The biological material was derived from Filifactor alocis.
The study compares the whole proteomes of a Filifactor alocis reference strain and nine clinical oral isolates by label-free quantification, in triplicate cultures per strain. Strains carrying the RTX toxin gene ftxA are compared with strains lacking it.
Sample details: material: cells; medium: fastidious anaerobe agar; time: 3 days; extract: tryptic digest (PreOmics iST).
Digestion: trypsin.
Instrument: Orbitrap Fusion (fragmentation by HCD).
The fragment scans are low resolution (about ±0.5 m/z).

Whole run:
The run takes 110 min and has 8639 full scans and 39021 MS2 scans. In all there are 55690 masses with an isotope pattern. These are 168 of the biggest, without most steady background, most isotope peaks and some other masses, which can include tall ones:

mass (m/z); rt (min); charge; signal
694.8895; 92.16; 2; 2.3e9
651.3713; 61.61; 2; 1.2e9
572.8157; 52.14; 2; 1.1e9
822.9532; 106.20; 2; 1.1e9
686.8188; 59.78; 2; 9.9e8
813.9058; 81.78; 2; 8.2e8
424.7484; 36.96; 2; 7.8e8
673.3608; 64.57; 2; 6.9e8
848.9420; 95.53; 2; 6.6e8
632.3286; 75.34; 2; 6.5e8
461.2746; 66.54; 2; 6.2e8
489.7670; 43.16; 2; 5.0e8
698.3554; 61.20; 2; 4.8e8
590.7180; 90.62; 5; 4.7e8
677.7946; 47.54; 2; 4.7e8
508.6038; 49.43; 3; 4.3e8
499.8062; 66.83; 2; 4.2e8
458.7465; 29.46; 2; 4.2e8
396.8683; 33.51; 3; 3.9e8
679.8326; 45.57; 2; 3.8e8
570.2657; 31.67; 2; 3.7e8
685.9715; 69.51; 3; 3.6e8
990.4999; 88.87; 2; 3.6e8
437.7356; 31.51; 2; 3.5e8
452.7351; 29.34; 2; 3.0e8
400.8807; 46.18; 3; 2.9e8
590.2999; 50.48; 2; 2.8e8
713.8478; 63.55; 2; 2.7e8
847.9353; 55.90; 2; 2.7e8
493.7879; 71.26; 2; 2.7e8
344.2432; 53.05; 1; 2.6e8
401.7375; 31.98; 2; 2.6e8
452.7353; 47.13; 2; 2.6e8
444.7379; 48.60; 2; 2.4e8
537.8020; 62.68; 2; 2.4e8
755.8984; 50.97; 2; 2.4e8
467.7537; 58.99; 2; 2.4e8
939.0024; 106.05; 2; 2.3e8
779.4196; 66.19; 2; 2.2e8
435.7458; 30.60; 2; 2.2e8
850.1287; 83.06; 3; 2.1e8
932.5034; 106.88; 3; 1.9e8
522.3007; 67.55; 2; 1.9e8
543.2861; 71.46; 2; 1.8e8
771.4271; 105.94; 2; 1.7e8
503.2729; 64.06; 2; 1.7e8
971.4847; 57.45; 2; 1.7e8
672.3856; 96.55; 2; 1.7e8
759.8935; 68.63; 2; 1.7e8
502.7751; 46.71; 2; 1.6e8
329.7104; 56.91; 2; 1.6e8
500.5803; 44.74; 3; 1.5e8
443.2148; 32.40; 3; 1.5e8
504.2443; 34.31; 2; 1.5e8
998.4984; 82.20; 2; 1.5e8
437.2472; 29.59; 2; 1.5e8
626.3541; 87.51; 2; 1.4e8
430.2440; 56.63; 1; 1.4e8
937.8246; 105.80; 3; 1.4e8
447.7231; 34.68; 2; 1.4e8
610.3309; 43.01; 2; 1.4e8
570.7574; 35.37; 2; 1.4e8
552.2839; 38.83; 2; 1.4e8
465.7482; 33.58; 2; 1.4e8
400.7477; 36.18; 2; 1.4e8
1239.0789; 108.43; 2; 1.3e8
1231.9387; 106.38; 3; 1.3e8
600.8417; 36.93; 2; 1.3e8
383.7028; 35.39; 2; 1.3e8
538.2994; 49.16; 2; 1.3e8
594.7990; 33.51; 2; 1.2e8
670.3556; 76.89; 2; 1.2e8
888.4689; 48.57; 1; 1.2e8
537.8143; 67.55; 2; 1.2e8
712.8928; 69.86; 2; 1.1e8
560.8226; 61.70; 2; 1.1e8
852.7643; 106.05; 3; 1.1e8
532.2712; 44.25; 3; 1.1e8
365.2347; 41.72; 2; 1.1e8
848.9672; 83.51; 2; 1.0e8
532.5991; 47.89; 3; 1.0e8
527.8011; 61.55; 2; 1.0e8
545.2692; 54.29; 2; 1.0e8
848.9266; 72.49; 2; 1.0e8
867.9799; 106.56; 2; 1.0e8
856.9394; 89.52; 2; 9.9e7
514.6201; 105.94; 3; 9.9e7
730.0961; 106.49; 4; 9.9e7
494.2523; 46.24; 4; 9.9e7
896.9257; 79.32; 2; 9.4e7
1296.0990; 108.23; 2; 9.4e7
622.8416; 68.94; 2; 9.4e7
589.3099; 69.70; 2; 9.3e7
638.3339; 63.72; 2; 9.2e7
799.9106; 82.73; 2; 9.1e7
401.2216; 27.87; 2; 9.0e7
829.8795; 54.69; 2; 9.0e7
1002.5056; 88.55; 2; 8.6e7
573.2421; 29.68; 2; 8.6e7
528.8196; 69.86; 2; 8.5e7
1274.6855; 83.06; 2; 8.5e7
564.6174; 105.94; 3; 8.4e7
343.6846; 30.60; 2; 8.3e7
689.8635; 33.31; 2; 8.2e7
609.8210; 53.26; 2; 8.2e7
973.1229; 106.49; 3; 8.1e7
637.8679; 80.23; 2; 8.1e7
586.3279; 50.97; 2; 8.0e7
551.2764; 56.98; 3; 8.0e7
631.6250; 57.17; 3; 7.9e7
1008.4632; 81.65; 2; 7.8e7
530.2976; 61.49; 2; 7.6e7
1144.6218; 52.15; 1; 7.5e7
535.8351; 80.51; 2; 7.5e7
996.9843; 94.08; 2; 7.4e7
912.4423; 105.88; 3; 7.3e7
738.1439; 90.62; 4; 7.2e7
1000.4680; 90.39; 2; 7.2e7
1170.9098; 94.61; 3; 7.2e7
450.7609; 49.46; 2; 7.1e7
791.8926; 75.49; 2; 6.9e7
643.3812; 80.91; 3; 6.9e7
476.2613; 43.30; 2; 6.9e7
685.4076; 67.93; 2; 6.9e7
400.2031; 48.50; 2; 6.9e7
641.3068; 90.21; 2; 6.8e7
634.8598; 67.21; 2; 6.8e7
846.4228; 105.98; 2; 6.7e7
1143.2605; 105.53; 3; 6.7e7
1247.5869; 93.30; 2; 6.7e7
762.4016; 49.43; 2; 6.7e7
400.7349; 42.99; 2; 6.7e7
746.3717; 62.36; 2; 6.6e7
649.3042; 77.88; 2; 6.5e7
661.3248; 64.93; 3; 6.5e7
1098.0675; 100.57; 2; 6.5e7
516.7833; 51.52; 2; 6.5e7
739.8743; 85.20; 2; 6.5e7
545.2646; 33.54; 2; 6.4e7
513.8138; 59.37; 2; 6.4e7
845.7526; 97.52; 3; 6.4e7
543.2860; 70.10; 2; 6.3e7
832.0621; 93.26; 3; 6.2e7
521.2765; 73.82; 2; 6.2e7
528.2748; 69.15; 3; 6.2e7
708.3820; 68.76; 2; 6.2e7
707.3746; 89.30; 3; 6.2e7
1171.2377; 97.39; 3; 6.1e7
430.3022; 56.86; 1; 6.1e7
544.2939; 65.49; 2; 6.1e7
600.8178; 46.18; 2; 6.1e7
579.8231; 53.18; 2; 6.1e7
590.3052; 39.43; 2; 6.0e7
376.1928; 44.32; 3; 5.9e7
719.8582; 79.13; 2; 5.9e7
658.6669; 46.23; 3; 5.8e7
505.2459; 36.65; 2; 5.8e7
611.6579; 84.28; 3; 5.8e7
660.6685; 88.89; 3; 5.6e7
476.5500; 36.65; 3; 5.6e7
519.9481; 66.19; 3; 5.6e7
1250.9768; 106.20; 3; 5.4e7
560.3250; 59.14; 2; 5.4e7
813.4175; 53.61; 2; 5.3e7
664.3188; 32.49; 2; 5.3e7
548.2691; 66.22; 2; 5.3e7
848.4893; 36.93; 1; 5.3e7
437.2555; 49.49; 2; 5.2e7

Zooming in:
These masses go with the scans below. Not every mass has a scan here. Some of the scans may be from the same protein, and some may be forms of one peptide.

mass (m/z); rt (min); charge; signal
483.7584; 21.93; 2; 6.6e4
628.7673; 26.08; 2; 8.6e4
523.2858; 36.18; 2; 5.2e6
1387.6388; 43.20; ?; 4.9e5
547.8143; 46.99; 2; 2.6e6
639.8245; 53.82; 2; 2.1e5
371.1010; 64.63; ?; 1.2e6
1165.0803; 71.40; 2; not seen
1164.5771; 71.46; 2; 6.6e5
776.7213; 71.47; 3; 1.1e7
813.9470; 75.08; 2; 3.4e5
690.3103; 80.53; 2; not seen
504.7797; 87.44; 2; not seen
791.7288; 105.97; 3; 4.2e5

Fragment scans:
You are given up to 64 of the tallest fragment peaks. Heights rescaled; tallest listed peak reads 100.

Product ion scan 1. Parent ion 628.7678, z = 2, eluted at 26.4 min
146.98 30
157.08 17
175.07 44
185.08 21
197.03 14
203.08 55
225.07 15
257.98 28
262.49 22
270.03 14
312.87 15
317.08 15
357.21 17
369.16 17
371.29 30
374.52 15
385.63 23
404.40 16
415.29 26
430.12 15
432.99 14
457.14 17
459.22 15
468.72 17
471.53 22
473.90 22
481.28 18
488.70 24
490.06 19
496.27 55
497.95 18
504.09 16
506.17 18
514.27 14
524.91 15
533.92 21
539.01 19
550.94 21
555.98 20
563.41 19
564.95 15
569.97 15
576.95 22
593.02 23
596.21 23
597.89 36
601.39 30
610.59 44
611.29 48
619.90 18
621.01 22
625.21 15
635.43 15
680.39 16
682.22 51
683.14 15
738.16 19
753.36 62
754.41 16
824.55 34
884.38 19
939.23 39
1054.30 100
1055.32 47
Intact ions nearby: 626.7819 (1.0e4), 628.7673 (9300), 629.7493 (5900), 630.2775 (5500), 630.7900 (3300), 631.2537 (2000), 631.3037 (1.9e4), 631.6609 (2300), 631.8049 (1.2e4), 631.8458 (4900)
Likeliest peptide: TTDDAAGEAYDK
Match confidence: firm, 99%
Also possible: none found
Protein: tRNA N6-adenosine threonylcarbamoyltransferase (tsaD, D6GTK7)
What each peak is:
mz,ion
146.98,y1
496.27,y4
625.21,y5
682.22,y6
753.36,y7
824.55,y8
939.23,y9
1054.30,y10
203.08,b2
432.99,b4
504.09,b5
185.08,b2-18
175.07,a2
619.90,p-18^2
683.14,y6 13C
754.41,y7 13C
1055.32,y10 13C

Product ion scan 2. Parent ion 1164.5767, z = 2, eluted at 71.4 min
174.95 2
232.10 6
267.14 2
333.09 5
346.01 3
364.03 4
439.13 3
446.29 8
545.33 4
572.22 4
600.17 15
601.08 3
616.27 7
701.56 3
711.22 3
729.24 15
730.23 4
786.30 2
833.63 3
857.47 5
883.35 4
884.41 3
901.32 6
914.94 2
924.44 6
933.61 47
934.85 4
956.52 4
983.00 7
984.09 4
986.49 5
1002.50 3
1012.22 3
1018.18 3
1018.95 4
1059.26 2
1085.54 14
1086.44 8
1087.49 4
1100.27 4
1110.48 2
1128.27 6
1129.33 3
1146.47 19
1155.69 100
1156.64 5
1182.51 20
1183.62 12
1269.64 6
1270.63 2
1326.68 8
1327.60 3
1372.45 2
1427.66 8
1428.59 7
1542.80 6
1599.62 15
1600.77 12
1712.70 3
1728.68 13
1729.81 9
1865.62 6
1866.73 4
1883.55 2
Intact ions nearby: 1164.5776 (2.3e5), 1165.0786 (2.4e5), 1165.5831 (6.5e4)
Likeliest peptide: EYAVHEGDTGSPEVQIAVLTGR
Match confidence: firm, 99%
Also possible: none found
Protein: Small ribosomal subunit protein uS15 (rpsO, D6GRX7)
What each peak is:
mz,ion
174.95,y1
232.10,y2
333.09,y3
446.29,y4
545.33,y5
616.27,y6
857.47,y8
956.52,y9
1085.54,y10
1182.51,y11
1269.64,y12
1326.68,y13
1427.66,y14
1542.80,y15
1728.68,y17
933.61,y18^2
983.00,y19^2
364.03,b3
600.17,b5
729.24,b6
786.30,b7
901.32,b8
1059.26,b10
1146.47,b11
1372.45,b13
1599.62,b15
1712.70,b16
346.01,b3-18
711.22,b6-18
883.35,b8-18
1128.27,b11-18
572.22,a5
1155.69,p-18^2
601.08,b5 13C
730.23,b6 13C
1086.44,y10 13C
1129.33,b11-18 13C
1183.62,y11 13C
1270.63,y12 13C
1327.60,y13 13C
1428.59,y14 13C
1600.77,b15 13C
1729.81,y17 13C

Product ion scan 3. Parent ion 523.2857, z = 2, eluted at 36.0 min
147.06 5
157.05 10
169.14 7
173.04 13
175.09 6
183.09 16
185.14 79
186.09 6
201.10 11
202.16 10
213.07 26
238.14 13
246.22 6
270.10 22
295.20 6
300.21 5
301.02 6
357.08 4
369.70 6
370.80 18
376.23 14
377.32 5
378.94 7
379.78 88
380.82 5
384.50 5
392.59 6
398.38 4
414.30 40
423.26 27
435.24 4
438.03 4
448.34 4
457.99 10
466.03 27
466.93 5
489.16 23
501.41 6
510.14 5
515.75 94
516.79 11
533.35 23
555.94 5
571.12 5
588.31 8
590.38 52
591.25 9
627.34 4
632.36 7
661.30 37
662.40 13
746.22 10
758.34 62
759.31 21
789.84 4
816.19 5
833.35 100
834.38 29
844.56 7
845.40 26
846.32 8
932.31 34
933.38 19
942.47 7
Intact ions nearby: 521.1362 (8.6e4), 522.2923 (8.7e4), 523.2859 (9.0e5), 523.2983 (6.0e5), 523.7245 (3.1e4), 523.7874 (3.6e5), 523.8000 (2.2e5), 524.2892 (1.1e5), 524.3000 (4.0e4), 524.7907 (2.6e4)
Likeliest peptide: LSSPATLNSR
Match confidence: firm, 99%
Also possible: none found
Protein: Trypsin (P00761, Sus scrofa), a common contaminant
What each peak is:
mz,ion
175.09,y1
376.23,y3
489.16,y4
590.38,y5
661.30,y6
758.34,y7
379.78,y7^2
845.40,y8
423.26,y8^2
932.31,y9
201.10,b2
157.05,y1-18
370.80,y7-18^2
183.09,b2-18
270.10,b3-18
438.03,b5-18
173.04,a2
357.08,a4
591.25,y5 13C
662.40,y6 13C
759.31,y7 13C
846.32,y8 13C
933.38,y9 13C

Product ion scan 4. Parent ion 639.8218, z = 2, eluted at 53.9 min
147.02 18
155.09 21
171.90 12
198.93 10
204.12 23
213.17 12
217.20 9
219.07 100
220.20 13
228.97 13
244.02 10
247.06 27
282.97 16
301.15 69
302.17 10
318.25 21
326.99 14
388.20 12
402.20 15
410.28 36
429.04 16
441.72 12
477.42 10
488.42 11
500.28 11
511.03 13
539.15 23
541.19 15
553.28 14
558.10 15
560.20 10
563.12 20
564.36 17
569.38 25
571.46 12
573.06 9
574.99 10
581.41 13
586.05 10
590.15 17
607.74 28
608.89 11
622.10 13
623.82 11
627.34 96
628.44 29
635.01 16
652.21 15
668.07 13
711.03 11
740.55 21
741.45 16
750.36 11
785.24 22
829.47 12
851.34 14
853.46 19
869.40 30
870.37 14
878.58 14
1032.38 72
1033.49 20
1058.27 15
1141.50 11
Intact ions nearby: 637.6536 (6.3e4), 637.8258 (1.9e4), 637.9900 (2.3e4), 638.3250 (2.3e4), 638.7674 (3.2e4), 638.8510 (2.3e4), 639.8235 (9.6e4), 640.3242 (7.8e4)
Likeliest peptide: M(+15.99)VYELPGATPGK
Match confidence: firm, 99%
Also possible: none found
Protein: DUF1659 domain-containing protein (HMPREF0389_00771, D6GPZ6)
What each peak is:
mz,ion
147.02,y1
204.12,y2
301.15,y3
402.20,y4
627.34,y7
869.40,y9
1032.38,y10
247.06,b2
410.28,b3
539.15,b4
652.21,b5
228.97,b2-18
219.07,a2
628.44,y7 13C
870.37,y9 13C
1033.49,y10 13C

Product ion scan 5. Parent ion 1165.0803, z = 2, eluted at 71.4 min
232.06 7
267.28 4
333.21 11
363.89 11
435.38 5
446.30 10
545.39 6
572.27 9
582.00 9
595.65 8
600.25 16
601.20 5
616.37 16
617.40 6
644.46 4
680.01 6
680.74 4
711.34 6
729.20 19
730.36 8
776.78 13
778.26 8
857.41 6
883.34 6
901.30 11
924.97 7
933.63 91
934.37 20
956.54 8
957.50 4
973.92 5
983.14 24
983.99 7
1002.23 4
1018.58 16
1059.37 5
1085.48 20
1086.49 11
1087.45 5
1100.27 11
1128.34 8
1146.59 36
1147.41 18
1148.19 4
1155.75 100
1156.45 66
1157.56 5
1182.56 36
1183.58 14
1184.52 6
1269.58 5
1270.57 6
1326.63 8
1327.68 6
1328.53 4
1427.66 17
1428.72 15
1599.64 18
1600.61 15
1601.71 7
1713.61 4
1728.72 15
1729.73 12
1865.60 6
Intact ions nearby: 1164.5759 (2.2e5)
Likeliest peptide: EYAVHEGDTGSPEVQIAVLTGR selected as M+1
Match confidence: firm, 99%
Also possible: none found
Protein: Small ribosomal subunit protein uS15 (rpsO, D6GRX7)
What each peak is:
mz,ion
232.06,y2
333.21,y3
446.30,y4
545.39,y5
616.37,y6
857.41,y8
956.54,y9
1085.48,y10
1182.56,y11
1269.58,y12
1326.63,y13
1427.66,y14
1728.72,y17
933.63,y18^2
983.14,y19^2
1018.58,y20^2
1100.27,y21^2
363.89,b3
600.25,b5
729.20,b6
901.30,b8
1002.23,b9
1059.37,b10
1146.59,b11
973.92,y19-18^2
582.00,b5-18
883.34,b8-18
1128.34,b11-18
572.27,a5
1599.64,y16 or b15
1155.75,p-18^2
1156.45,p-17^2
601.20,b5 13C
617.40,y6 13C
730.36,b6 13C
957.50,y9 13C
1086.49,y10 13C
1147.41,b11 13C
1183.58,y11 13C
1327.68,y13 13C
1428.72,y14 13C
1729.73,y17 13C

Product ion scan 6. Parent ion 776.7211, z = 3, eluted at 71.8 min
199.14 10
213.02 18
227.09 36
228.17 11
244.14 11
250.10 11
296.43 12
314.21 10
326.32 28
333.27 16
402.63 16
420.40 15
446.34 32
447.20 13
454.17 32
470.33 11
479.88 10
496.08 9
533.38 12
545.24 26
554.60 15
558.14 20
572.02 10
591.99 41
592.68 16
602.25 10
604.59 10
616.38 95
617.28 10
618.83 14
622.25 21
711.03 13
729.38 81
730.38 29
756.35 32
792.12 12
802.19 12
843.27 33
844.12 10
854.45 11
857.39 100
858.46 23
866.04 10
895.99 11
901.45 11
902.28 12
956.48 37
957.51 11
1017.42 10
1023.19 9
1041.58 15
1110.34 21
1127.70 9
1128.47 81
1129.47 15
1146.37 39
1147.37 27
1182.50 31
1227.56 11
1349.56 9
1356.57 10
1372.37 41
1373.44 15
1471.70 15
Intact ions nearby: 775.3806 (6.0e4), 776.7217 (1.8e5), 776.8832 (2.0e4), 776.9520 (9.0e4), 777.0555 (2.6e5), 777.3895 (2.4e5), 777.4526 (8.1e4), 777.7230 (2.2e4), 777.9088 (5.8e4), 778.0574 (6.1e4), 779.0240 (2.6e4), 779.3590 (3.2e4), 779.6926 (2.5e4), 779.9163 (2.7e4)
The same neutral mass as scan 2, at another charge and at about the same time. Shared peaks include that scan's b13, y3, y4, y5, y6, y8, y9 and y11.
Likeliest peptide: EYAVHEGDTGSPEVQIAVLTGR
Match confidence: good, 90%
Also possible: none found
Protein: Small ribosomal subunit protein uS15 (rpsO, D6GRX7)
What each peak is:
mz,ion
333.27,y3
446.34,y4
545.24,y5
616.38,y6
729.38,y7
857.39,y8
956.48,y9
1182.50,y11
591.99,y11^2
901.45,b8
1146.37,b11
622.25,b12^2
1372.37,b13
1471.70,b14
447.20,y4 13C
617.28,y6 13C
730.38,y7 13C
858.46,y8 13C
957.51,y9 13C
1147.37,b11 13C
1373.44,b13 13C

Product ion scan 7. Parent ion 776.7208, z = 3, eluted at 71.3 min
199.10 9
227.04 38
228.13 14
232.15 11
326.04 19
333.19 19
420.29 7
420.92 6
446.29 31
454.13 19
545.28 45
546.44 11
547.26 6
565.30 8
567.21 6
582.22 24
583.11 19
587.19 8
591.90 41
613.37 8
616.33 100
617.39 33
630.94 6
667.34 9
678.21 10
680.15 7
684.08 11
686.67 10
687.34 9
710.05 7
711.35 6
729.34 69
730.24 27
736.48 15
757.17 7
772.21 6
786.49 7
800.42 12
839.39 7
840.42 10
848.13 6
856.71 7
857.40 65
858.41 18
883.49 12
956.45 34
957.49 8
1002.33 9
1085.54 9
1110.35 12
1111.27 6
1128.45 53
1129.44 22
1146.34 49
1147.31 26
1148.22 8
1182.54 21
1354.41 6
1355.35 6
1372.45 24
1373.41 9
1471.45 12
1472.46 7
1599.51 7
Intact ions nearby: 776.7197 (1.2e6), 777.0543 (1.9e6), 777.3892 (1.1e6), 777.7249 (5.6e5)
Same precursor as scan 6 and at about the same time. The peaks in common include scan 6's y4, y5, y6, y7, y8, y9, y11 and y11^2.
Likeliest peptide: EYAVHEGDTGSPEVQIAVLTGR
Match confidence: firm, 99%
Also possible: none found
Protein: Small ribosomal subunit protein uS15 (rpsO, D6GRX7)
What each peak is:
mz,ion
333.19,y3
446.29,y4
545.28,y5
616.33,y6
729.34,y7
857.40,y8
956.45,y9
1085.54,y10
1182.54,y11
591.90,y11^2
1002.33,b9
1146.34,b11
1372.45,b13
686.67,b13^2
1471.45,b14
736.48,b14^2
1599.51,b15
856.71,b16^2
711.35,y7-18
839.39,y8-18
840.42,y8-17
582.22,b5-18
613.37,b12-18^2
1354.41,b13-18
883.49,b17-18^2
232.15,y2 or b4^2
678.21,b13-18^2 or b13-17^2
800.42,y16^2 or b15^2
546.44,y5 13C
617.39,y6 13C
730.24,y7 13C
858.41,y8 13C
957.49,y9 13C
1147.31,b11 13C
1355.35,b13-18 13C
1373.41,b13 13C
1472.46,b14 13C

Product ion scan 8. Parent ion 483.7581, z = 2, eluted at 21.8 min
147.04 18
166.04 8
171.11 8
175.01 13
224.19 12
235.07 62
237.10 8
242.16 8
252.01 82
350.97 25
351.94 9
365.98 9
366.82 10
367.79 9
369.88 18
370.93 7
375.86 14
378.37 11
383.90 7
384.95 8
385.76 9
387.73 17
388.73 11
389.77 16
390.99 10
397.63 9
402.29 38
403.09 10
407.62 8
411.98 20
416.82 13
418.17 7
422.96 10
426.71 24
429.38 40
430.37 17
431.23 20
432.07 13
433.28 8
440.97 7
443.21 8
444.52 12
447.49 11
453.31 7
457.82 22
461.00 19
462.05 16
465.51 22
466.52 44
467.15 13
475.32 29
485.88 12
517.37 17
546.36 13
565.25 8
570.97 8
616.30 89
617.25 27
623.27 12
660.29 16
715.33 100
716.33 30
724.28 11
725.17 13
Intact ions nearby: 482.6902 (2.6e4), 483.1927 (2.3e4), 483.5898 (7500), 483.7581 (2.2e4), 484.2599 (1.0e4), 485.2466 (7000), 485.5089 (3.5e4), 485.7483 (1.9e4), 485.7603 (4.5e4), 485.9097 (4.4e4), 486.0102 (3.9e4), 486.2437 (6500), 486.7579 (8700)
Likeliest peptide: NHVVDINR
Match confidence: firm, 99%
Also possible: none found
Protein: tRNA N6-adenosine threonylcarbamoyltransferase (tsaD, D6GTK7)
What each peak is:
mz,ion
175.01,y1
402.29,y3
517.37,y4
616.30,y5
715.33,y6
426.71,y7^2
252.01,b2
350.97,b3
565.25,b5
235.07,b2-17
660.29,b6-18
224.19,a2
351.94,b3 13C
403.09,y3 13C
617.25,y5 13C
716.33,y6 13C

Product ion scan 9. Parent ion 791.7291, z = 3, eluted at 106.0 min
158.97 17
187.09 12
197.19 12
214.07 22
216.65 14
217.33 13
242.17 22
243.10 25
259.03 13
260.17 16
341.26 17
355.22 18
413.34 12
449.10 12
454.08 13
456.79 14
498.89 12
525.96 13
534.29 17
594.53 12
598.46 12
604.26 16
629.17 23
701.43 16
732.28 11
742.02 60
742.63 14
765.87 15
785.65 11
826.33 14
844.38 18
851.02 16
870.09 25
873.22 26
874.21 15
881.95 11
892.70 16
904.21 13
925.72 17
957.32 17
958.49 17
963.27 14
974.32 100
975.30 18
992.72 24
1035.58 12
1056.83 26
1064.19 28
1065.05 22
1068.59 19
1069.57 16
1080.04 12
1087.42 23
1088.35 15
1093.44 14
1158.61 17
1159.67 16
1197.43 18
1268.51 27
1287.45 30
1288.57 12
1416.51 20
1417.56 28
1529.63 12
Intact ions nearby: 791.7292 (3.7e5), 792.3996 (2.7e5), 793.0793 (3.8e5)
Likeliest peptide: QLIEQTMLEEAITMIESHEK
Match confidence: firm, 99%
Also possible: none found
Protein: Single-stranded-DNA-specific exonuclease RecJ (recJ, D6GSB4)
What each peak is:
mz,ion
413.34,y3
629.17,y5
873.22,y7
974.32,y8
1087.42,y9
1158.61,y10
1287.45,y11
1416.51,y12
1529.63,y13
242.17,b2
355.22,b3
844.38,b7
259.03,y2-17
826.33,b7-18
1197.43,b10-18
1268.51,b11-18
214.07,a2
742.02,y6 or b13-18^2
957.32,b8 or y8-17
785.65,p-18^3
874.21,y7 13C
975.30,y8 13C
1088.35,y9 13C
1288.57,y11 13C

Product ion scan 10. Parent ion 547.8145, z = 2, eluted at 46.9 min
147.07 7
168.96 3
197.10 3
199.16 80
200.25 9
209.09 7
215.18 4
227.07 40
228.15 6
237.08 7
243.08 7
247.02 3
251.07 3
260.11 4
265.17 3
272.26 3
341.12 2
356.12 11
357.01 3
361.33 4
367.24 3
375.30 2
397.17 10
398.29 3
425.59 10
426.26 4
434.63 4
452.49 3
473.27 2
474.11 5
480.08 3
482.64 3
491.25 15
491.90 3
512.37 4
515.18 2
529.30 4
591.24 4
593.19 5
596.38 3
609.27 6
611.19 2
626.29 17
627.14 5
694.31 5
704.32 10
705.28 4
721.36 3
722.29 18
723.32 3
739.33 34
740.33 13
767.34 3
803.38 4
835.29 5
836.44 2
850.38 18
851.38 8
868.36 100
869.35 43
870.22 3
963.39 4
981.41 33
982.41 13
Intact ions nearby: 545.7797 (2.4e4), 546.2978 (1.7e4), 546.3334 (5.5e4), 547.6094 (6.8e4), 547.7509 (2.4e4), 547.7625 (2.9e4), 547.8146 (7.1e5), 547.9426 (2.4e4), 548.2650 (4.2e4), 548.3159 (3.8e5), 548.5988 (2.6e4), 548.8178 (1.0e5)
Likeliest peptide: ILELNDHLK
Match confidence: firm, 99%
Also possible: none found
Protein: Small ribosomal subunit protein uS15 (rpsO, D6GRX7)
What each peak is:
mz,ion
147.07,y1
260.11,y2
397.17,y3
626.29,y5
739.33,y6
868.36,y7
434.63,y7^2
981.41,y8
491.25,y8^2
227.07,b2
356.12,b3
835.29,b7
243.08,y2-17
609.27,y5-17
721.36,y6-18
722.29,y6-17
850.38,y7-18
425.59,y7-18^2
963.39,y8-18
209.09,b2-18
199.16,a2
357.01,b3 13C
398.29,y3 13C
627.14,y5 13C
723.32,y6-17 13C
740.33,y6 13C
836.44,b7 13C
869.35,y7 13C
982.41,y8 13C

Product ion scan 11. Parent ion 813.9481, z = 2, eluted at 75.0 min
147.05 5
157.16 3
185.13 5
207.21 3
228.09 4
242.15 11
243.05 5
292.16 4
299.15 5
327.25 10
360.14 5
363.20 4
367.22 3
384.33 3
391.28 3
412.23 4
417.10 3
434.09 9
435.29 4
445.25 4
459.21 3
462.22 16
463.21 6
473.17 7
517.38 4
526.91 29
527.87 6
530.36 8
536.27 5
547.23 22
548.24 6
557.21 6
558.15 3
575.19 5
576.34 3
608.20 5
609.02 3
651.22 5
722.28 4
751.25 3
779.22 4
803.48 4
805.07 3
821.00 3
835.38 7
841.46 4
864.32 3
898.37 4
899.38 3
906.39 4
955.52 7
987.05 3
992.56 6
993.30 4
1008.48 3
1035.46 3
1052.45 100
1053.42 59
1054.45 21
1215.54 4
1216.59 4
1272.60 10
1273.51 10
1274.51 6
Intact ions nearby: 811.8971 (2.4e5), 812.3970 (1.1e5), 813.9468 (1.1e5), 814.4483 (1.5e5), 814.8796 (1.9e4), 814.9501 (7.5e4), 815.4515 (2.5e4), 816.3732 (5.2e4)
Likeliest peptide: AIGLGYPGGPQVDALAK
Match confidence: firm, 99%
Also possible: none found
Protein: tRNA N6-adenosine threonylcarbamoyltransferase (tsaD, D6GTK7)
What each peak is:
mz,ion
147.05,y1
517.38,y5
841.46,y8
898.37,y9
955.52,y10
1052.45,y11
526.91,y11^2
1215.54,y12
1272.60,y13
185.13,b2
242.15,b3
412.23,b5
575.19,b6
1035.46,y11-17
557.21,b6-18
157.16,a2
327.25,a4
547.23,a6
1053.42,y11 13C

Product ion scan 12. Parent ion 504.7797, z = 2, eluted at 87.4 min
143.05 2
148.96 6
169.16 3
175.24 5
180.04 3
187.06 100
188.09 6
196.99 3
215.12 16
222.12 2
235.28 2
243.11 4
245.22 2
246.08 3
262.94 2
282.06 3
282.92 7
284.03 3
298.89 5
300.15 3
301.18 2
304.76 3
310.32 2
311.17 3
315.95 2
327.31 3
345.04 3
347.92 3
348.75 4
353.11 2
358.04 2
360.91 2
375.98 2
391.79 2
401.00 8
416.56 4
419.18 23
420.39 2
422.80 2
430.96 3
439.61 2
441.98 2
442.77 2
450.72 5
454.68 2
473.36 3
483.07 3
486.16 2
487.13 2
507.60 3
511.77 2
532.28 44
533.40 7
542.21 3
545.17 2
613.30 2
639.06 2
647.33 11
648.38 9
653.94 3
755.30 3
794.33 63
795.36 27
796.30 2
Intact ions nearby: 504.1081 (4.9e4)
Likeliest peptide: TIFDLPFR
Match confidence: firm, 99%
Also possible: none found
Protein: Aldehyde dehydrogenase (HMPREF0389_01027, D6GQQ2)
What each peak is:
mz,ion
175.24,y1
419.18,y3
532.28,y4
647.33,y5
794.33,y6
215.12,b2
187.06,a2
533.40,y4 13C
795.36,y6 13C

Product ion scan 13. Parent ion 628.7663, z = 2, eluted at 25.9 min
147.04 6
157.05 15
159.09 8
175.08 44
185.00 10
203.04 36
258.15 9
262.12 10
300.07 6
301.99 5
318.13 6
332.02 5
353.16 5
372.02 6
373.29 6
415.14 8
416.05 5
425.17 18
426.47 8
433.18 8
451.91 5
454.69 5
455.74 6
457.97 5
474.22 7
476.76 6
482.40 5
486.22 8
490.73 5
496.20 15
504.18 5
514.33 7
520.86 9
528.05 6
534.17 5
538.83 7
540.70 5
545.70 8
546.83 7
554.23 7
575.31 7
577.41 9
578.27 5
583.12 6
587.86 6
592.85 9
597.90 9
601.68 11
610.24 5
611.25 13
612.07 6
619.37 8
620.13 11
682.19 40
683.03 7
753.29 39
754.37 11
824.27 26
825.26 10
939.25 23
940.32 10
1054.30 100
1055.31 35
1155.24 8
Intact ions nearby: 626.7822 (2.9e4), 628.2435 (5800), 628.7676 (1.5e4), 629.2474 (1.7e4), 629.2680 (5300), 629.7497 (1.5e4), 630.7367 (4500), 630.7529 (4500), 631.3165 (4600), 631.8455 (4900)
Same precursor as scan 1 and at about the same time. Shared peaks include scan 1's b5, y1, y4, y6, y7, y8, y9 and y10.
Likeliest peptide: TTDDAAGEAYDK
Match confidence: firm, 99%
Also possible: none found
Protein: tRNA N6-adenosine threonylcarbamoyltransferase (tsaD, D6GTK7)
What each peak is:
mz,ion
147.04,y1
262.12,y2
425.17,y3
496.20,y4
682.19,y6
753.29,y7
824.27,y8
939.25,y9
1054.30,y10
203.04,b2
318.13,b3
433.18,b4
504.18,b5
575.31,b6
185.00,b2-18
300.07,b3-18
415.14,b4-18
486.22,b5-18
175.08,a2
683.03,y6 13C
754.37,y7 13C
825.26,y8 13C
940.32,y9 13C
1055.31,y10 13C

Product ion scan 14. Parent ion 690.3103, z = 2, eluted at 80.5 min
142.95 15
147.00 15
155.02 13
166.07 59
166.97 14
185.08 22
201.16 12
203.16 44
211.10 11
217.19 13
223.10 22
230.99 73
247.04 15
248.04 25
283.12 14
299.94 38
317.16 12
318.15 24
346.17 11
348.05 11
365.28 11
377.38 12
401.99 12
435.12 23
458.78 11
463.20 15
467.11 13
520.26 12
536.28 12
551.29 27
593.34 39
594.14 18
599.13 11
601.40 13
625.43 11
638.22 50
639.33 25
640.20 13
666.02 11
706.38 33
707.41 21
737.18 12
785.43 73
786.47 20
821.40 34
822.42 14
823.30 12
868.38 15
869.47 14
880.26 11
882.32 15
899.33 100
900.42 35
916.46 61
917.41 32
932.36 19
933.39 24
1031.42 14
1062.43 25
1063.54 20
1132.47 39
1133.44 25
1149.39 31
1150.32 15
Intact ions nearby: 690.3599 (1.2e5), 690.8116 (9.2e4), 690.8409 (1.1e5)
Likeliest peptide: DDSYNFSFSGLK
Match confidence: firm, 99%
Also possible: none found
Protein: tRNA N6-adenosine threonylcarbamoyltransferase (tsaD, D6GTK7)
What each peak is:
mz,ion
147.00,y1
317.16,y3
551.29,y5
638.22,y6
785.43,y7
899.33,y8
1062.43,y9
1149.39,y10
230.99,b2
318.15,b3
882.32,y8-17
299.94,b3-18
463.20,b4-18
203.16,a2
639.33,y6 13C
786.47,y7 13C
900.42,y8 13C
1063.54,y9 13C
1150.32,y10 13C

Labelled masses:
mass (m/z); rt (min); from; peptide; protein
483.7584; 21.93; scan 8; NHVVDINR; tsaD
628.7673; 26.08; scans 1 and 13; TTDDAAGEAYDK; tsaD
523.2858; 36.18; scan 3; LSSPATLNSR; Trypsin (P00761) of Sus scrofa, a contaminant
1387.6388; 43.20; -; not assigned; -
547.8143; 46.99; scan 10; ILELNDHLK; rpsO
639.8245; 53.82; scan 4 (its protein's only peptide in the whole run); M(+15.99)VYELPGATPGK; DUF1659 domain-containing protein (D6GPZ6) (rests on one peptide)
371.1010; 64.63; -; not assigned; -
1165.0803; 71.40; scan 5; EYAVHEGDTGSPEVQIAVLTGR selected as M+1; rpsO
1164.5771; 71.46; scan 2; EYAVHEGDTGSPEVQIAVLTGR; rpsO
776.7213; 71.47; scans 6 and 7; EYAVHEGDTGSPEVQIAVLTGR; rpsO
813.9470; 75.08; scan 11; AIGLGYPGGPQVDALAK; tsaD
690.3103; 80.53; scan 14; DDSYNFSFSGLK; tsaD
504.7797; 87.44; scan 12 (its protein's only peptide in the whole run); TIFDLPFR; Aldehyde dehydrogenase (D6GQQ2) (rests on one peptide)
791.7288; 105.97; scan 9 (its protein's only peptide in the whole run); QLIEQTMLEEAITMIESHEK; recJ (rests on one peptide)

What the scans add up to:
- Scans 1, 8, 11, 13 and 14: 4 peptides of tRNA N6-adenosine threonylcarbamoyltransferase (tsaD, D6GTK7). These scans cover residues 53-60, 160-171, 175-191 and 206-217 of its 338 residues.
- Scans 2, 5, 6, 7 and 10: 2 peptides of Small ribosomal subunit protein uS15 (rpsO, D6GRX7). These scans cover residues 12-42 of its 87 residues.